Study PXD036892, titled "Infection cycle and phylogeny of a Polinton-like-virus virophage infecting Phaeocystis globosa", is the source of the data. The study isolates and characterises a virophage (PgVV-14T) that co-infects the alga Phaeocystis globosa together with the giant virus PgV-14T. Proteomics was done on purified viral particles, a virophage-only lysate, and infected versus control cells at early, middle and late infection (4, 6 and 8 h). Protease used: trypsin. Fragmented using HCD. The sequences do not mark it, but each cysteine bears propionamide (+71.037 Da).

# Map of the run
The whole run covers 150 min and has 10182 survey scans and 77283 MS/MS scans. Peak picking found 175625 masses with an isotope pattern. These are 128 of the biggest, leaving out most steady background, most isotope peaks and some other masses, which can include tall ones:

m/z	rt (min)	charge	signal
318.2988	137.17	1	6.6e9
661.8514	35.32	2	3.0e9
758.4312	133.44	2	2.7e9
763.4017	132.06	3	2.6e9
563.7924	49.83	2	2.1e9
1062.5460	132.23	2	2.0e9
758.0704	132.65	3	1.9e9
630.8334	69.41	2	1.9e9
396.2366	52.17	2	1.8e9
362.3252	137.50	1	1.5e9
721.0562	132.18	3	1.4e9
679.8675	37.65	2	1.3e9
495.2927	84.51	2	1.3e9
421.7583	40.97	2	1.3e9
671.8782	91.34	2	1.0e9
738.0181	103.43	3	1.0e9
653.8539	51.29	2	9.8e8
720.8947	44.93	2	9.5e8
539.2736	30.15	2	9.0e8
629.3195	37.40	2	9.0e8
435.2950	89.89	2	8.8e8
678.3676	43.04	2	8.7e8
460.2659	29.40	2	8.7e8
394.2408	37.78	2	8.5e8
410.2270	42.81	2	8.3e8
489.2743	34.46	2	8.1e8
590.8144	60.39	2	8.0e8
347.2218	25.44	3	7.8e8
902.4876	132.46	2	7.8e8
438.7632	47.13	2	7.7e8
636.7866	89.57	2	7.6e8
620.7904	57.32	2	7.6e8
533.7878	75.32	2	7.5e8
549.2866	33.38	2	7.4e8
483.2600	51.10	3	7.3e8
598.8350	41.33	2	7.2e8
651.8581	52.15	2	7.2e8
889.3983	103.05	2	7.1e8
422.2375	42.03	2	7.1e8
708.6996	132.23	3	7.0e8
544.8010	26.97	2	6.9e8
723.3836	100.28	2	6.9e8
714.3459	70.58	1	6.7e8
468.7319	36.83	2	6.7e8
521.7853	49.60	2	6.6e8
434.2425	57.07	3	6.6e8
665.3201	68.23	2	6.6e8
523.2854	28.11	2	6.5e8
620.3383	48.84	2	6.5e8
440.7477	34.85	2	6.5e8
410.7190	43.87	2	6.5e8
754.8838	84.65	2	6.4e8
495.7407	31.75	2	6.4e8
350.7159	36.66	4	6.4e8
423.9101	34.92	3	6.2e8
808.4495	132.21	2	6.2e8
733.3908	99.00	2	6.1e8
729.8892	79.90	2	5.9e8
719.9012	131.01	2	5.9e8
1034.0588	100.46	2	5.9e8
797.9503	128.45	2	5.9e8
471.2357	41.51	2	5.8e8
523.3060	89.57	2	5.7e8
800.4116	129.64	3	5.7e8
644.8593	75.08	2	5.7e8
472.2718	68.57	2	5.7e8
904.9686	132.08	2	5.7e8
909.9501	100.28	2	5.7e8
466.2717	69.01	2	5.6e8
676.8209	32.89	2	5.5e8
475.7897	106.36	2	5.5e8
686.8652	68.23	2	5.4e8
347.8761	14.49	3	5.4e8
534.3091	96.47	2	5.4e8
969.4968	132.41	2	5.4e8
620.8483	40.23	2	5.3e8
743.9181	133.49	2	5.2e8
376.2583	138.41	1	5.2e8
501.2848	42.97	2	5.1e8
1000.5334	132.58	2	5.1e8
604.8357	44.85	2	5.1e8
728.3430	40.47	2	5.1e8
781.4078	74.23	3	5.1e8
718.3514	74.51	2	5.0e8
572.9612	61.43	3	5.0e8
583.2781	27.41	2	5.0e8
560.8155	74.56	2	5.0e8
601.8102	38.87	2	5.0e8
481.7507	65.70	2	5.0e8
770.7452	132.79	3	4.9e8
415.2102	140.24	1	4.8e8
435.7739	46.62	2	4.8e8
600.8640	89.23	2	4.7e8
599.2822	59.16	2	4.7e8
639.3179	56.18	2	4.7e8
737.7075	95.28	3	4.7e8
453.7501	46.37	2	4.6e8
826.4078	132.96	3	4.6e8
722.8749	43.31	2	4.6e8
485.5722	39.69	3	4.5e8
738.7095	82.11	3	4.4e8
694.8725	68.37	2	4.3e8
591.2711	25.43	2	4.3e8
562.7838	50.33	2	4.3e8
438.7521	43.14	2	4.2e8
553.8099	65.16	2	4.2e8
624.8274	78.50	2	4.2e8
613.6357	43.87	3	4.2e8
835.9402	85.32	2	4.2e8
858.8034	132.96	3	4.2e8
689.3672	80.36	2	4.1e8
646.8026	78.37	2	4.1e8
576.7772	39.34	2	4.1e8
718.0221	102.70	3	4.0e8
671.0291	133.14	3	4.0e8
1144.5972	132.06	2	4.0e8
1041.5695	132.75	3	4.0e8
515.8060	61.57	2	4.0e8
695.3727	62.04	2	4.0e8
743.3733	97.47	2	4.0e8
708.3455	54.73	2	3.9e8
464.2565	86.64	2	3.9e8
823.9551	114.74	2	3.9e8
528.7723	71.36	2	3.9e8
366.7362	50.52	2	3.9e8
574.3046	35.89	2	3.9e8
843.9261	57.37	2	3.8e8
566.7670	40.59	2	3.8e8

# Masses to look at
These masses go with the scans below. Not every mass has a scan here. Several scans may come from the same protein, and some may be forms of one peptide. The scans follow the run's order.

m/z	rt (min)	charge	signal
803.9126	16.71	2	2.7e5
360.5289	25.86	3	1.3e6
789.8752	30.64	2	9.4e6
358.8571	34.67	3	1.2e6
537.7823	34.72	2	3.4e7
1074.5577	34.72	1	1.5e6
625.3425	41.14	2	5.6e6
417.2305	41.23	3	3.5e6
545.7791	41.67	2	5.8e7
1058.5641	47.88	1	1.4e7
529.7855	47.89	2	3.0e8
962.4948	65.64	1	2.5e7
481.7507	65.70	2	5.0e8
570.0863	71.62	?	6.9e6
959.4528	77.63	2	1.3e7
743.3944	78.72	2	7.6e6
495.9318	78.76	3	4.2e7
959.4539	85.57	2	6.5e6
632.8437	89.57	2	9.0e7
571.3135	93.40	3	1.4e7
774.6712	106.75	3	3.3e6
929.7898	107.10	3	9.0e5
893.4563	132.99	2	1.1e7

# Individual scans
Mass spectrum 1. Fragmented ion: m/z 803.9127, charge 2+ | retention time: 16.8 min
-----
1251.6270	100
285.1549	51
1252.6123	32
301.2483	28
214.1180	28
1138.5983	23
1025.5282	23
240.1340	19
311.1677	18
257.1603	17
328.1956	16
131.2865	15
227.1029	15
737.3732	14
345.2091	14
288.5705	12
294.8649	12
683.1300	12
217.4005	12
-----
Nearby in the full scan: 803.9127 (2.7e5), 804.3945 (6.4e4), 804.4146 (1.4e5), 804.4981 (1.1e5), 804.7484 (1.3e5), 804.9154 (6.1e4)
What it could be: no peptide assigned

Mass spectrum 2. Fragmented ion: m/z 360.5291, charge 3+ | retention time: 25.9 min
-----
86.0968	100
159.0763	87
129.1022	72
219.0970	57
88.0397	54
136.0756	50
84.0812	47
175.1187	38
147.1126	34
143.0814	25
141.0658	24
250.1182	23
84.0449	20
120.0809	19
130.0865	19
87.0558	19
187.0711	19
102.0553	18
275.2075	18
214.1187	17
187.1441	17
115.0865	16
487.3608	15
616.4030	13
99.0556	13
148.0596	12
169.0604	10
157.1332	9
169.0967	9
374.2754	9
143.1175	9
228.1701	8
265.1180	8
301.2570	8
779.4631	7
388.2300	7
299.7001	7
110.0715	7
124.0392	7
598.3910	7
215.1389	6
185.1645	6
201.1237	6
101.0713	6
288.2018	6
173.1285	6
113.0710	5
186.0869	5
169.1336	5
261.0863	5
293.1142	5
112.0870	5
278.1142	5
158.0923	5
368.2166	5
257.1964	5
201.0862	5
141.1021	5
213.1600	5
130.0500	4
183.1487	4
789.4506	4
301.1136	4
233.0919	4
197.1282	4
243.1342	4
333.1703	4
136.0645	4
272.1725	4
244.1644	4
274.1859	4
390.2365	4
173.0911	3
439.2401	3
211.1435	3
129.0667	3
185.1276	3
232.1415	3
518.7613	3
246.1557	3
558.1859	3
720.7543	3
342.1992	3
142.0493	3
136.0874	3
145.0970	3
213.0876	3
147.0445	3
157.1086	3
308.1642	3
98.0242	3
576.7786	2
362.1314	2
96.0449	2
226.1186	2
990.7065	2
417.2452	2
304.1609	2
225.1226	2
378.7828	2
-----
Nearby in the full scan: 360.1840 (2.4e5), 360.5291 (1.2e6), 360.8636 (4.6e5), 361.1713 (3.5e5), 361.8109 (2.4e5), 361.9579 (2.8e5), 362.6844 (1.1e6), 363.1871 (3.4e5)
What it could be:
1. DANYELVKK (99%)
Ions assigned: 84.0449 imm(E-H2O), 84.0812 imm(K-NH3), 86.0968 imm(L/I), 87.0558 imm(N), 88.0397 a1, 102.0553 imm(E), 129.1022 y1-H2O, 130.0865 y1-NH3, 136.0756 imm(Y), 147.1126 y1, 159.0763 a2, 169.0604 b2-H2O, 187.0711 b2, 257.1964 y2-H2O, 275.2075 y2, 299.7001 y5-H2O(2+), 301.1136 b3, 342.1992 internal ELV, 374.2754 y3, 390.2365 y6(2+), 487.3608 y4, 598.3910 y5-H2O, 616.4030 y5, 779.4631 y6

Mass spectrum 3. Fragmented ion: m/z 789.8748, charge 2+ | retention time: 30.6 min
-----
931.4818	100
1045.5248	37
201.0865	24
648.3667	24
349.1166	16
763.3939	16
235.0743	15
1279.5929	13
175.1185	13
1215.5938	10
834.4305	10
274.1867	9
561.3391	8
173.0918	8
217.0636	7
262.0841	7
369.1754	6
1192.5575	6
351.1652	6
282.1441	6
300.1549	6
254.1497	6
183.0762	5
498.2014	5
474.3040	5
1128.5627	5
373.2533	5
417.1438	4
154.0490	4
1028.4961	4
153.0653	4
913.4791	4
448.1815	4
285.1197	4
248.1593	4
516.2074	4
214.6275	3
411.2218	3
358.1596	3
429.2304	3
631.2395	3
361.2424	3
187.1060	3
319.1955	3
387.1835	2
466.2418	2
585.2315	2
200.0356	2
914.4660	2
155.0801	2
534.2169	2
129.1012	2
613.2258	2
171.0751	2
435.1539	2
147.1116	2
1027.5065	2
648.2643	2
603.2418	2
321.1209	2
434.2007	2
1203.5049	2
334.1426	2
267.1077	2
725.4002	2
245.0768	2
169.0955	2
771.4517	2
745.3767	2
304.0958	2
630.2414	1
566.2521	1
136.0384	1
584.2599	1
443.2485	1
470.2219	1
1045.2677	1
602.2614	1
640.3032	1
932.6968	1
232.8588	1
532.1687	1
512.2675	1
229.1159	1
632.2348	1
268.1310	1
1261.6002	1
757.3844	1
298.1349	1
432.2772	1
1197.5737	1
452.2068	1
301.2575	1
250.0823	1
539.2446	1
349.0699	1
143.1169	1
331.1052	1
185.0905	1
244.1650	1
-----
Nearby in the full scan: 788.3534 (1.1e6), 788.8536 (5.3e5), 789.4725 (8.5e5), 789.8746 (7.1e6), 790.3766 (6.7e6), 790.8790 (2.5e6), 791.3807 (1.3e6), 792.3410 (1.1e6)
What it could be:
1. AEVSM(ox)ERDWRQR (35%)
Ions assigned: 173.0918 a2, 175.1185 y1, 183.0762 b2-H2O, 201.0865 b2, 282.1441 b3-H2O, 300.1549 b3, 334.1426 internal VSM(ox), 369.1754 b4-H2O, 387.1835 b4, 470.2219 b5-CH4SO, 516.2074 b5-H2O, 534.2169 b5, 640.3032 y9(2+), 1027.5065 y7-H2O, 1028.4961 y7-NH3, 1045.5248 y7, 1128.5627 y8-CH4SO, 1192.5575 y8, 1215.5938 y9-CH4SO, 1279.5929 y9

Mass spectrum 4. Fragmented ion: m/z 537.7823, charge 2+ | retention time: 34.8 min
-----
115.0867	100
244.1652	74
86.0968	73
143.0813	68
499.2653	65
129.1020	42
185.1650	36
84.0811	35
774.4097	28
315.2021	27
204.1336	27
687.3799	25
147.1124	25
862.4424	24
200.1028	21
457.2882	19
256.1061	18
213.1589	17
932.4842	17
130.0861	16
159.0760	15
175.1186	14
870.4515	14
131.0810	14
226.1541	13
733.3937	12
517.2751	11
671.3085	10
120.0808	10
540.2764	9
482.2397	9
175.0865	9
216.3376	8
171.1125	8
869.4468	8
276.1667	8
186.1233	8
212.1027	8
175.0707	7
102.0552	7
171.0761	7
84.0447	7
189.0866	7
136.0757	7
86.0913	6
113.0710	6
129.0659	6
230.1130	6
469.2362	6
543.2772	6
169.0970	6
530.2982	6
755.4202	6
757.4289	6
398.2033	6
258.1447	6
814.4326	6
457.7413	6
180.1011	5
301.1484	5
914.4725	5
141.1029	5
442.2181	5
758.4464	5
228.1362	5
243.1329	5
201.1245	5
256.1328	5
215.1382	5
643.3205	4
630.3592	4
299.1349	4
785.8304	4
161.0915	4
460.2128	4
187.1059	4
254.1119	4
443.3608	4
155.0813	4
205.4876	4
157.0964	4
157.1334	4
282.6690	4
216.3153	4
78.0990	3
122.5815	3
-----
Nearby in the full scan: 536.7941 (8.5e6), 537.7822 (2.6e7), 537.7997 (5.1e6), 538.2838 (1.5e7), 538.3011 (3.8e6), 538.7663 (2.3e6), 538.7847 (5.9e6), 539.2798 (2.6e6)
What it could be:
1. AAGTSGLW(ox)APK (90%)
Ions assigned: 84.0811 imm(K-NH3), 86.0968 imm(L/I), 115.0867 a2, 129.0659 internal AG, 129.1020 y1-H2O, 130.0861 y1-NH3, 131.0810 internal GT-CO, 141.1029 internal AP-CO, 143.0813 b2, 147.1124 y1, 159.0760 internal GT, 161.0915 internal TS-CO, 169.0970 internal AP, 171.0761 internal TS-H2O, 171.1125 internal GL, 189.0866 internal TS, 200.1028 b3, 212.1027 internal AGT-H2O, 226.1541 y2-H2O, 230.1130 internal AGT, 244.1652 y2, 258.1447 internal SGL, 301.1484 b4, 315.2021 y3, 457.7413 y9-H2O(2+), 499.2653 y4-H2O, 517.2751 y4, 540.2764 b7-H2O, 630.3592 y5, 687.3799 y6, 774.4097 y7, 914.4725 y9-H2O, 932.4842 y9

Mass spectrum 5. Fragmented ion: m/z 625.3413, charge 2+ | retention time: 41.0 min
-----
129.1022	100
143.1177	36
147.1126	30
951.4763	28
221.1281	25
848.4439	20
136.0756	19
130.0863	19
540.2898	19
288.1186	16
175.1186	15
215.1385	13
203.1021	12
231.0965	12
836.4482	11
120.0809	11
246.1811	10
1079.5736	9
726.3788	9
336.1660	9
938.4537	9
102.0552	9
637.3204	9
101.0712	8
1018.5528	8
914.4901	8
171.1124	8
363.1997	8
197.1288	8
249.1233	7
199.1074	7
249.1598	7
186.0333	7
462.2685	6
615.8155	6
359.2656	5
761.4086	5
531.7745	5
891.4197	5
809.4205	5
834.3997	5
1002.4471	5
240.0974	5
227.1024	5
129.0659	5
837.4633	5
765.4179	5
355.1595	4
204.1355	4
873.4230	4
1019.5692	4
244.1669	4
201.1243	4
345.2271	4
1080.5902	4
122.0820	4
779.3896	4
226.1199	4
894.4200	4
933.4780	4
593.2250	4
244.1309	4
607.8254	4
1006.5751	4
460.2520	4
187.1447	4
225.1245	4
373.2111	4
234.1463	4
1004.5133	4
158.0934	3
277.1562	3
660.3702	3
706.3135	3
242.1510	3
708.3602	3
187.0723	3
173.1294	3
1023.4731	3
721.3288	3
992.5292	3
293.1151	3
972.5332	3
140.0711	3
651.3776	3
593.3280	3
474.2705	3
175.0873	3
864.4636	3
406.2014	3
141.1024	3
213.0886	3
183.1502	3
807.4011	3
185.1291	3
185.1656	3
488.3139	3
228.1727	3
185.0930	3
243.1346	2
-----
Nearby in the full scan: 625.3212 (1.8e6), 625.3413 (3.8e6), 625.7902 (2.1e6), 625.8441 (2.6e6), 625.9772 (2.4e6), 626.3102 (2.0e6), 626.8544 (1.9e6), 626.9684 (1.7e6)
What it could be:
1. GIKDANYELVK (99%)
Ions assigned: 102.0552 imm(E), 129.1022 y1-H2O, 130.0863 y1-NH3, 136.0756 imm(Y), 143.1177 a2, 147.1126 y1, 171.1124 b2, 228.1727 y2-H2O, 246.1811 y2, 359.2656 y3, 531.7745 y9-NH3(2+), 540.2898 y9(2+), 651.3776 y5, 765.4179 y6, 836.4482 y7, 891.4197 b8, 951.4763 y8, 1004.5133 b9, 1079.5736 y9

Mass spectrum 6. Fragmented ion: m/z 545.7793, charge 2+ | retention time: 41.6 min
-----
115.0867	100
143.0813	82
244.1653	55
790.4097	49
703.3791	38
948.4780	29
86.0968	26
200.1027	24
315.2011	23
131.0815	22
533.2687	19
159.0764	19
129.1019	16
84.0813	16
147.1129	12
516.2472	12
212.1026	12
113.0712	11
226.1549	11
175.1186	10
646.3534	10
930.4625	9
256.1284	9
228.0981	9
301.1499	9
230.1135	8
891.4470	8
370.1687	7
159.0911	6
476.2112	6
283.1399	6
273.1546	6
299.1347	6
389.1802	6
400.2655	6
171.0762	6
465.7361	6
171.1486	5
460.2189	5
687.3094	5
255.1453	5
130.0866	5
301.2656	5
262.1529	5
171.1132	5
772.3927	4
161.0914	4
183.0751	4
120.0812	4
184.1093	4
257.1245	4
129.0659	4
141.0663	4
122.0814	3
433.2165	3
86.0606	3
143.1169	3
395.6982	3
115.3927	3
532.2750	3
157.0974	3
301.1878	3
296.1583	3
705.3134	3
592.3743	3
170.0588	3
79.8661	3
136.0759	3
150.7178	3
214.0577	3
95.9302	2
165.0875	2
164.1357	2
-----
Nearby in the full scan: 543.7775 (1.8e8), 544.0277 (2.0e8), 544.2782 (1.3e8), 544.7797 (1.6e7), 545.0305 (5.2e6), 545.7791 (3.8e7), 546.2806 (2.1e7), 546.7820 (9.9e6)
Relative to scan 4, the neutral mass is about 15.99 Da heavier. Recurring here: scan 4's b2, b3, b4, y1, y2 and y3. Shifted by that mass: scan 4's y4 to 533.2687, y5 to 646.3534, y6 to 703.3791, y7 to 790.4097, y9 to 948.4780.
What it could be:
1. AAGTSGLW(diox)APK (90%)
Ions assigned: 84.0813 imm(K-NH3), 86.0968 imm(L/I), 115.0867 a2, 129.0659 internal AG, 129.1019 y1-H2O, 130.0866 y1-NH3, 131.0815 internal GT-CO, 141.0663 internal GT-H2O, 143.0813 b2, 143.1169 internal GL-CO, 147.1129 y1, 159.0764 internal GT, 159.0911 imm(W), 171.1132 internal GL, 200.1027 b3, 212.1026 internal AGT-H2O, 226.1549 y2-H2O, 230.1135 internal AGT, 244.1653 y2, 273.1546 a4, 283.1399 b4-H2O, 301.1499 b4, 315.2011 y3, 370.1687 b5-H2O, 389.1802 internal GLW(diox), 460.2189 internal GLW(diox)A, 465.7361 y9-H2O(2+), 476.2112 internal SGLW(diox), 516.2472 y4-NH3, 533.2687 y4, 646.3534 y5, 703.3791 y6, 772.3927 y7-H2O, 790.4097 y7, 891.4470 y8, 930.4625 y9-H2O, 948.4780 y9

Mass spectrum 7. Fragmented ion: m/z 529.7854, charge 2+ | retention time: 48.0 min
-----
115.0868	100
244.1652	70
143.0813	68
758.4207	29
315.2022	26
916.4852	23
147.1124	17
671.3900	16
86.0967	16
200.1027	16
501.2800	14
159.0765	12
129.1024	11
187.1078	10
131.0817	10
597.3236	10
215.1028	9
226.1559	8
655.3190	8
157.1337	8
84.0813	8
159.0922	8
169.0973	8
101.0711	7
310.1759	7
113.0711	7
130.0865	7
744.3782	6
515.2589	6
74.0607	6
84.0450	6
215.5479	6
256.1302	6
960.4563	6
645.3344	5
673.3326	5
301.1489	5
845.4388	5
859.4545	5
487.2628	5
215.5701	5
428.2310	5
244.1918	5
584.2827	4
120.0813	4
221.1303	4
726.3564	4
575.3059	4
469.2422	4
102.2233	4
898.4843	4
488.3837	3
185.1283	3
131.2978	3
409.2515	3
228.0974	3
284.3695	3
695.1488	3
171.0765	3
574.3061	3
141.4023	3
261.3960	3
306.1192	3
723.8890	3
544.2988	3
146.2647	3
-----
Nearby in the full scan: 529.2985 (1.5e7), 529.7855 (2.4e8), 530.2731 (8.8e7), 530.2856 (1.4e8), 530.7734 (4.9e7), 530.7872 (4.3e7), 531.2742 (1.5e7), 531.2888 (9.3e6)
Compared with scan 4, this peptide measures about 15.99 Da lighter. The peaks in common include scan 4's b2, b3, b4, y1, y2 and y3. Shifted by that mass: scan 4's y4 to 501.2800, y6 to 671.3900, y7 to 758.4207, y9 to 916.4852.
What it could be:
1. AAGTSGLWAPK (99%)
Ions assigned: 74.0607 imm(T), 84.0813 imm(K-NH3), 86.0967 imm(L/I), 115.0868 a2, 129.1024 y1-H2O, 130.0865 y1-NH3, 131.0817 internal GT-CO, 143.0813 b2, 147.1124 y1, 159.0765 internal GT, 159.0922 imm(W), 169.0973 internal AP, 200.1027 b3, 226.1559 y2-H2O, 244.1652 y2, 301.1489 b4, 315.2022 y3, 428.2310 internal GLWA, 501.2800 y4, 671.3900 y6, 726.3564 b8-H2O, 744.3782 b8, 758.4207 y7, 859.4545 y8, 898.4843 y9-H2O, 916.4852 y9

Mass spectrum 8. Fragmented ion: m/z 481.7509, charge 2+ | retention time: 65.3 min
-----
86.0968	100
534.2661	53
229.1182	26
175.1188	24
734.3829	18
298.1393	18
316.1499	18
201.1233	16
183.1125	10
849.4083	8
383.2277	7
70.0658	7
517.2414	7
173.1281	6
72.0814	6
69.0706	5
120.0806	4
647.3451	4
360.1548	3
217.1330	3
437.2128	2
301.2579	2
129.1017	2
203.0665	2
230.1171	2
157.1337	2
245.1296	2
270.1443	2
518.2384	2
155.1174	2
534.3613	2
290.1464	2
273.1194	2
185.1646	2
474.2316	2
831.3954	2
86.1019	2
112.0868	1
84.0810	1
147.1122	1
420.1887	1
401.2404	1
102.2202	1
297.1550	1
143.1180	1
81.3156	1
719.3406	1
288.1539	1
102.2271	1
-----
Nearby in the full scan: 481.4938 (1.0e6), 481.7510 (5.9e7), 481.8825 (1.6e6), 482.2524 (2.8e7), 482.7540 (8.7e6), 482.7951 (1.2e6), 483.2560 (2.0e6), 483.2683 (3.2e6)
What it could be:
1. IDSLPFDR (99%)
Ions assigned: 70.0658 imm(P), 86.0968 imm(L/I), 112.0868 imm(R-NH3), 120.0806 imm(F), 175.1188 y1, 201.1233 a2, 203.0665 internal DS, 217.1330 internal PF-CO, 229.1182 b2, 245.1296 internal PF, 273.1194 y2-NH3, 288.1539 a3, 290.1464 y2, 298.1393 b3-H2O, 316.1499 b3, 360.1548 internal PFD, 420.1887 y3-NH3, 437.2128 y3, 517.2414 y4-NH3, 534.2661 y4, 647.3451 y5, 734.3829 y6, 831.3954 y7-H2O, 849.4083 y7

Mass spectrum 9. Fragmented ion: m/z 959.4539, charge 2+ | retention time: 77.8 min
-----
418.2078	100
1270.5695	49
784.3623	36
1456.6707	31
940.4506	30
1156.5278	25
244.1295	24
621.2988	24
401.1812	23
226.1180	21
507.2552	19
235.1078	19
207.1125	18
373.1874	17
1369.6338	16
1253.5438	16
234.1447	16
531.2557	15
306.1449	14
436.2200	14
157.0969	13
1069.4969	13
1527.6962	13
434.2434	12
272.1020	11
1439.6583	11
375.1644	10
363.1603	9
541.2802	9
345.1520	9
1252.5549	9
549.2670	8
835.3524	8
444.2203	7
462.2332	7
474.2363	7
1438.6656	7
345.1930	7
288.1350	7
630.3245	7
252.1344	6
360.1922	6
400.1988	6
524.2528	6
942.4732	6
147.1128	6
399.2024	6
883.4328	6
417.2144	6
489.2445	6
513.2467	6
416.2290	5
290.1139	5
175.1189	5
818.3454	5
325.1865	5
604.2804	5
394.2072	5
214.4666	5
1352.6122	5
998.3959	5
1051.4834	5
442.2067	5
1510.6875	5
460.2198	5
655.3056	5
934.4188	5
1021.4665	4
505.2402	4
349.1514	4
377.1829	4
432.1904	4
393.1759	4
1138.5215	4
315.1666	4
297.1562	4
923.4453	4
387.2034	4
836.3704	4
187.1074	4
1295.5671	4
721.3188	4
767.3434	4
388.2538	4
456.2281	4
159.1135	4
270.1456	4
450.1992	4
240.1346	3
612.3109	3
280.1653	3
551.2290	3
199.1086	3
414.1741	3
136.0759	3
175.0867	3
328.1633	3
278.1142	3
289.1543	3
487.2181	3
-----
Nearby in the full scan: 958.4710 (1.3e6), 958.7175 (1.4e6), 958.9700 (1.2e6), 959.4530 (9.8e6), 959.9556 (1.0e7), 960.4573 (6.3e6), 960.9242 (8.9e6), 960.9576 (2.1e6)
What it could be: no reliable match

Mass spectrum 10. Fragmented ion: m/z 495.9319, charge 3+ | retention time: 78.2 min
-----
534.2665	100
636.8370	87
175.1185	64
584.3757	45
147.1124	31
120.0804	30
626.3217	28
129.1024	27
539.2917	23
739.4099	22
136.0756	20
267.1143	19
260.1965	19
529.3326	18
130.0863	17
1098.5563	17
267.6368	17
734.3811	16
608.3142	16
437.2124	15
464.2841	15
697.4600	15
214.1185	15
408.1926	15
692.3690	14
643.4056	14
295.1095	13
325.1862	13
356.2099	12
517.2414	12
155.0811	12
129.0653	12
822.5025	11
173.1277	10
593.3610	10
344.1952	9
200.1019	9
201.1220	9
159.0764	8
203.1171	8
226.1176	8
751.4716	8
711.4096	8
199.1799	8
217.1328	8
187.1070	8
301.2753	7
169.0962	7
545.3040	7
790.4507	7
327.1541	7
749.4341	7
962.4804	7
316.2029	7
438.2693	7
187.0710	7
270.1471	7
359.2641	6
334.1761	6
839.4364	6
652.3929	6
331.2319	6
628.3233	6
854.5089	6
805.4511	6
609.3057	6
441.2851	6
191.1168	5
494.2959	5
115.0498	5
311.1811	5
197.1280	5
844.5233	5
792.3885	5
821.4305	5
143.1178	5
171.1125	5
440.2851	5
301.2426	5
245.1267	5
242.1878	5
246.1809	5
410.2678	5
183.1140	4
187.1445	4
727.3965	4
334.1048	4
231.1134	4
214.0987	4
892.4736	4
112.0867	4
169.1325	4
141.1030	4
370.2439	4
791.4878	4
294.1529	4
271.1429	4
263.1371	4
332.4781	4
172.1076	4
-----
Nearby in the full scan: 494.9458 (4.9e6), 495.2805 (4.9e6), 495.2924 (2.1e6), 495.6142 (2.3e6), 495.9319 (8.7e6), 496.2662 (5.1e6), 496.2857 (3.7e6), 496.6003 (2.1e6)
Against scan 8, this peptide measures about 523.29 Da heavier. Shared peaks include that scan's y1, y3, y4 and y6. Moved by the same mass: that scan's b3 to 839.4364 (b9 here).
What it could be:
1. GGVPGRIDSLPFDR (99%)
Ions assigned: 112.0867 imm(R-NH3), 115.0498 b2, 120.0804 imm(F), 175.1185 y1, 214.1185 b3, 267.6368 y4(2+), 311.1811 internal PGR, 437.2124 y3, 517.2414 y4-NH3, 534.2665 y4, 539.2917 internal PGRID, 626.3217 internal PGRIDS, 628.3233 y11-NH3(2+), 636.8370 y11(2+), 734.3811 y6, 821.4305 b9-H2O, 839.4364 b9

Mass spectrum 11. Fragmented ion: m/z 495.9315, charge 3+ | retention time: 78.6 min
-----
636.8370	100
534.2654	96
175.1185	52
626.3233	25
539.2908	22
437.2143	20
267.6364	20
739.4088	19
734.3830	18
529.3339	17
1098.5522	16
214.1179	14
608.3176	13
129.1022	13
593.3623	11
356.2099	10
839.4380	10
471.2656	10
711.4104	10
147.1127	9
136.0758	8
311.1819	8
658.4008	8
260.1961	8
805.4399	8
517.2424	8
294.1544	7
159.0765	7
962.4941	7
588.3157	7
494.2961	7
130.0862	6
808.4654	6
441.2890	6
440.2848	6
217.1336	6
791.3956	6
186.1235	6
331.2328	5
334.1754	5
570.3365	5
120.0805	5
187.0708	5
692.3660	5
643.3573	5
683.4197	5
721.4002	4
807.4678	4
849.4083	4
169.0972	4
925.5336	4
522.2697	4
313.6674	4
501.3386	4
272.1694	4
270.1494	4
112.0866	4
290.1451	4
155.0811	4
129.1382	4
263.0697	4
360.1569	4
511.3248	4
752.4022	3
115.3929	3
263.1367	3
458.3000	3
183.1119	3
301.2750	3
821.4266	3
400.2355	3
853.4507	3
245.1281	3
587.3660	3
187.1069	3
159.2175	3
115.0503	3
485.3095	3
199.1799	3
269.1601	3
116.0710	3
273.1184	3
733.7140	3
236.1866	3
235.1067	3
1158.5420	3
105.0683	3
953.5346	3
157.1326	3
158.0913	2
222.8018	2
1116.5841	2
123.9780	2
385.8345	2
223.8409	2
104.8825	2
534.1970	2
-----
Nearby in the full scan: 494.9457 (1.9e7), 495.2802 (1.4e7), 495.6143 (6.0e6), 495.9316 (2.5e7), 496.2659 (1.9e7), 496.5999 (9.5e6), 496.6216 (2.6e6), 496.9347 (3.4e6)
Same precursor as scan 10 and at about the same time. The peaks in common include scan 10's b3, b9, y1, y3, y4, y4(2+), y6 and y11(2+).
What it could be:
1. GGVPGRIDSLPFDR (99%)
Ions assigned: 112.0866 imm(R-NH3), 115.0503 b2, 120.0805 imm(F), 155.0811 internal PG, 158.0913 y1-NH3, 175.1185 y1, 186.1235 a3, 214.1179 b3, 217.1336 internal PF-CO, 245.1281 internal PF, 267.6364 y4(2+), 273.1184 y2-NH3, 290.1451 y2, 311.1819 internal PGR, 360.1569 internal PFD, 437.2143 y3, 517.2424 y4-NH3, 534.2654 y4, 539.2908 internal PGRID, 588.3157 y10(2+), 626.3233 internal PGRIDS, 636.8370 y11(2+), 734.3830 y6, 752.4022 b8, 821.4266 b9-H2O, 839.4380 b9, 849.4083 y7, 962.4941 y8
Probably mixed in: RVFLAAM(ox)LVAQPR (3+), giving 272.1694 y2, 471.2656 y4, 570.3365 y5, 587.3660 b5, 658.4008 b6, 683.4197 y6, 805.4399 b7

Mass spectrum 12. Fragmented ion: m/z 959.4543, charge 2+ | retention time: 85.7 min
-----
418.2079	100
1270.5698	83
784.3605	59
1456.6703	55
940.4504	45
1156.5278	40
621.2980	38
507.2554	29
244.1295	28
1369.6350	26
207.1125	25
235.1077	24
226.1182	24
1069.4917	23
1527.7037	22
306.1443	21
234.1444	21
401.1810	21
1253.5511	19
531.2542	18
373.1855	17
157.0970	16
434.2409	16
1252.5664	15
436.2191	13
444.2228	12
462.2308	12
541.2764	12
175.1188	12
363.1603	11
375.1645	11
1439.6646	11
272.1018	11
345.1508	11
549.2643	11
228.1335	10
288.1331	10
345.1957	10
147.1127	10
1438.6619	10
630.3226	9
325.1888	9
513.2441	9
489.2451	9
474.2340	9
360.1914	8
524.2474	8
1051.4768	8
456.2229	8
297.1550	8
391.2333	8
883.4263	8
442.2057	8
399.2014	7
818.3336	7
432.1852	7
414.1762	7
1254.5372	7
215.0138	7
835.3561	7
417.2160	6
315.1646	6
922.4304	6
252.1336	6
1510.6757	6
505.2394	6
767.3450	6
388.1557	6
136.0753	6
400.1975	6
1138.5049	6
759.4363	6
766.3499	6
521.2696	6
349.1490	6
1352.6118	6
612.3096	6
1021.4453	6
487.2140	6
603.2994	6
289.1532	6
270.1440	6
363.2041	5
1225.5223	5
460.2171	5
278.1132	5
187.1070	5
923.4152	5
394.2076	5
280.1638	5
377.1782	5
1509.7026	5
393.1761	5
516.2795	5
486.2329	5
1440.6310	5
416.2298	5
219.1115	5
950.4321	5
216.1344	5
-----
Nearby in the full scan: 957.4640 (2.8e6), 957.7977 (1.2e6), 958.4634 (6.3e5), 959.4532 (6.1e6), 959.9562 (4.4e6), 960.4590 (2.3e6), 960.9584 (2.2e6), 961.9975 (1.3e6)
What it could be: unassigned

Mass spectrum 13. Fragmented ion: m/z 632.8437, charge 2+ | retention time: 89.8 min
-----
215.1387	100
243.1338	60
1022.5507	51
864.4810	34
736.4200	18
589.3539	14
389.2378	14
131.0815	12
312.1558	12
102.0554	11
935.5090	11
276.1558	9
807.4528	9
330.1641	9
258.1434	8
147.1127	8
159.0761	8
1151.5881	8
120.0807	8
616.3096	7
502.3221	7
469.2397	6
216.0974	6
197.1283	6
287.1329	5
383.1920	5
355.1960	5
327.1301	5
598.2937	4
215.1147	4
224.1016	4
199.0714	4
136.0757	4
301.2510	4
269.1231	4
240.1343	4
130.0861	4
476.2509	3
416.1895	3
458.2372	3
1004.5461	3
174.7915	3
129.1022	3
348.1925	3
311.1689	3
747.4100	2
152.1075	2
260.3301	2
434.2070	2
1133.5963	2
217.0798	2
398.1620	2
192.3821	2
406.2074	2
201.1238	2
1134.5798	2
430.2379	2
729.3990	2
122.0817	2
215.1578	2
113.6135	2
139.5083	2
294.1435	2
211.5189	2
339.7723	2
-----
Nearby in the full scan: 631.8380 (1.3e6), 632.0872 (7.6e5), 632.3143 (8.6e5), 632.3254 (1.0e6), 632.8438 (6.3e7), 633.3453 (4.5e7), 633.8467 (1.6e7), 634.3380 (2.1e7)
What it could be: unidentified

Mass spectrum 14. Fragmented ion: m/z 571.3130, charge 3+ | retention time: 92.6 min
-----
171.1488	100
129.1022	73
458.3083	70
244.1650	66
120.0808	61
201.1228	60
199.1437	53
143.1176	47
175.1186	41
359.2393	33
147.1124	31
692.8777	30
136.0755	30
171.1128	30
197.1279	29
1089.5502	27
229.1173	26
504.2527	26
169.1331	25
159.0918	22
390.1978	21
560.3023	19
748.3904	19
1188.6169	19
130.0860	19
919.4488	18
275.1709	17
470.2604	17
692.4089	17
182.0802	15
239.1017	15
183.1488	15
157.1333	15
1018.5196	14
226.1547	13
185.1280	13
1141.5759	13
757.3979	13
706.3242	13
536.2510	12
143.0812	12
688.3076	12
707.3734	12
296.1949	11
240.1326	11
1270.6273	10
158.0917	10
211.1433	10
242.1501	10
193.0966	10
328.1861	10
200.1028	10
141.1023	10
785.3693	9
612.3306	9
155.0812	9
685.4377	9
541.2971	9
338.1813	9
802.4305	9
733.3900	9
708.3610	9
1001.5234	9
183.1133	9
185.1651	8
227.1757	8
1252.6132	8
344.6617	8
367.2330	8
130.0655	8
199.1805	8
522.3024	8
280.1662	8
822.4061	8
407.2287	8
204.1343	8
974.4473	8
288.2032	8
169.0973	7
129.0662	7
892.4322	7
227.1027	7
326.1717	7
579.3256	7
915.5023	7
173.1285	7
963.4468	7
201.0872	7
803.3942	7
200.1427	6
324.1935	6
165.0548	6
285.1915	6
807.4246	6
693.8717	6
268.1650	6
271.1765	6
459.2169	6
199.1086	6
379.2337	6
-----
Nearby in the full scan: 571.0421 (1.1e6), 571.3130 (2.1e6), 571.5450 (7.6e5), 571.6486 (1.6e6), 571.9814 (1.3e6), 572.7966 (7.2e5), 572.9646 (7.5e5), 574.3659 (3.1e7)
What it could be:
1. K(ac)AVAEAVAEAVAAAAEAK (20%)
2. (ac)-KAVAEAVAEAVAAAAEAK (15%)
Ions assigned (best match): 129.1022 y1-H2O, 130.0860 y1-NH3, 143.1176 a1, 147.1124 y1, 171.1128 b3(2+), 201.1228 y2-NH3, 242.1501 b2, 324.1935 b3-NH3, 541.2971 b5, 560.3023 y6, 612.3306 b6, 1001.5234 y11

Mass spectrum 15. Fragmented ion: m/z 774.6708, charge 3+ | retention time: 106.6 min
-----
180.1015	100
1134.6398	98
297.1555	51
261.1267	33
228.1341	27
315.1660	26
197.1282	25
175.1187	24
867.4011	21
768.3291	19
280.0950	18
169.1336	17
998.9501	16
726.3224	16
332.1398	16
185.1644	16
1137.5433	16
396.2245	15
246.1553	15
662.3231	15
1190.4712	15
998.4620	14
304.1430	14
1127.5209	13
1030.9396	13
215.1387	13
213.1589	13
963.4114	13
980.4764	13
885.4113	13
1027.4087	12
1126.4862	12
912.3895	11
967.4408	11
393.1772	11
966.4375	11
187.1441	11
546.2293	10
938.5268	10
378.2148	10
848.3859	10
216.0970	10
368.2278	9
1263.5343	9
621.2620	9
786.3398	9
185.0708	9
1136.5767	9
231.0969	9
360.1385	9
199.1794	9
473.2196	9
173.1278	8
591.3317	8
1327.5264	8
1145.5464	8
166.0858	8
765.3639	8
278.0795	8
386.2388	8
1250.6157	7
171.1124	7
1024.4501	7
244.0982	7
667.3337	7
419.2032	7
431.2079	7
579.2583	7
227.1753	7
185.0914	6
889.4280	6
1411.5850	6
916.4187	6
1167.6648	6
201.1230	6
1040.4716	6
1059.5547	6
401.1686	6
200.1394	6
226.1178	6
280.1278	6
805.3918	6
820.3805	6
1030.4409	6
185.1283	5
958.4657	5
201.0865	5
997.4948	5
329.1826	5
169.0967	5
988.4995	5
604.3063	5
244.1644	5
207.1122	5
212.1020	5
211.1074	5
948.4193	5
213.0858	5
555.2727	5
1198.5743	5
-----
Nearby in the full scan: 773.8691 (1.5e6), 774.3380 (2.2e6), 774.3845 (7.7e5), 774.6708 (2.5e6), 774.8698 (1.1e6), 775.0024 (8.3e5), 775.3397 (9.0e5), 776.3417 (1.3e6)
What it could be: unidentified

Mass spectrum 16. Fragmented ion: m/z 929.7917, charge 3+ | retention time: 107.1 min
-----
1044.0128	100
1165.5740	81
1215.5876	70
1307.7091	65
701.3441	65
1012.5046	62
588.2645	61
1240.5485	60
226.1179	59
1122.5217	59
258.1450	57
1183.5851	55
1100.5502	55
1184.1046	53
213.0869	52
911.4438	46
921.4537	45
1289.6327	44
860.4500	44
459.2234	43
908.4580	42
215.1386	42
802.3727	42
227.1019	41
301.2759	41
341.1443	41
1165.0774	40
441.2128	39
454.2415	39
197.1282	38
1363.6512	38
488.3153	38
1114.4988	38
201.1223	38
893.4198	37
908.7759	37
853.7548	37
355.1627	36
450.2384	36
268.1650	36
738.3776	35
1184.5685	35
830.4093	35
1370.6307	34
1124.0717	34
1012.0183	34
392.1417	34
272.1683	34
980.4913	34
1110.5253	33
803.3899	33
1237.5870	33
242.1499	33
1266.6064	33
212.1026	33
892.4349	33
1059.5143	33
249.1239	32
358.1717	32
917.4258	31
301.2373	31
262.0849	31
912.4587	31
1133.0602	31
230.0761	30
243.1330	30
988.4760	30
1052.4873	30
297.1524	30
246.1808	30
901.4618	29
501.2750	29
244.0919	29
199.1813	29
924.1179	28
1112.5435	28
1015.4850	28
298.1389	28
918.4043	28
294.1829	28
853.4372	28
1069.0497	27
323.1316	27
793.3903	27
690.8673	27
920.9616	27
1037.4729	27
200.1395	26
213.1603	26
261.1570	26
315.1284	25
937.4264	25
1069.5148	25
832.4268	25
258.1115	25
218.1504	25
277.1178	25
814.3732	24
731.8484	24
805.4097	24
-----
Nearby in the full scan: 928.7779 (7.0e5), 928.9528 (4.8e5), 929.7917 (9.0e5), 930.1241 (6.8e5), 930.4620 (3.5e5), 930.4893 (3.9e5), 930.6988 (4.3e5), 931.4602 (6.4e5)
What it could be: unknown

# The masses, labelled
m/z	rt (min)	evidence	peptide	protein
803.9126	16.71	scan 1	unassigned	-
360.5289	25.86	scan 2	DANYELVKK	Uncharacterized protein (A0A7S0E8Z7)
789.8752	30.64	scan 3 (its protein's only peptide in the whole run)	AEVSM(ox)ERDWRQR (only a guess)	non-specific serine/threonine protein kinase (A0A7S0I599), if the peptide is right (rests on one peptide)
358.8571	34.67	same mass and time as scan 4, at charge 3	AAGTSGLW(ox)APK	Uncharacterized protein (A0A7S0HJ62)
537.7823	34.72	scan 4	AAGTSGLW(ox)APK	Uncharacterized protein (A0A7S0HJ62)
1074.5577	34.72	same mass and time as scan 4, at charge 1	AAGTSGLW(ox)APK	Uncharacterized protein (A0A7S0HJ62)
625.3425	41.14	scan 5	GIKDANYELVK	Uncharacterized protein (A0A7S0E8Z7)
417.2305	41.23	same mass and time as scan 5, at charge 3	GIKDANYELVK	Uncharacterized protein (A0A7S0E8Z7)
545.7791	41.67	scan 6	AAGTSGLW(diox)APK	Uncharacterized protein (A0A7S0HJ62)
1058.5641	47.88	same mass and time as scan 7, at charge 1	AAGTSGLWAPK	Uncharacterized protein (A0A7S0HJ62)
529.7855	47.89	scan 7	AAGTSGLWAPK	Uncharacterized protein (A0A7S0HJ62)
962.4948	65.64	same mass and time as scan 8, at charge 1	IDSLPFDR	Uncharacterized protein (A0A7S0HJ62)
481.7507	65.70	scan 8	IDSLPFDR	Uncharacterized protein (A0A7S0HJ62)
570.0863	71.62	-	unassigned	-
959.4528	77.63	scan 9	unassigned	-
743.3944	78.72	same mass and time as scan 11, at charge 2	GGVPGRIDSLPFDR	Uncharacterized protein (A0A7S0HJ62)
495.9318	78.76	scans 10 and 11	GGVPGRIDSLPFDR	Uncharacterized protein (A0A7S0HJ62)
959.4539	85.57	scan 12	unassigned	-
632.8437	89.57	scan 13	unassigned	-
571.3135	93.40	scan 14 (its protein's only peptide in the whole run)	K(ac)AVAEAVAEAVAAAAEAK (only a guess)	Uncharacterized protein (A0A7S0F353), if the peptide is right (rests on one peptide)
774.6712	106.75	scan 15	unassigned	-
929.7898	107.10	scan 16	unassigned	-
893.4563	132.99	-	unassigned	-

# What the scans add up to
- Scans 2 and 5: 2 peptides of Uncharacterized protein (PANT1444_LOCUS4615, A0A7S0E8Z7, Phaeocystis antarctica). These scans cover residues 39-50 of its 250 residues.
- Scans 4, 6, 7, 8, 10 and 11: 3 peptides of Uncharacterized protein (PANT1444_LOCUS8826, A0A7S0HJ62, Phaeocystis antarctica). These scans cover residues 131-155 of its 187 residues.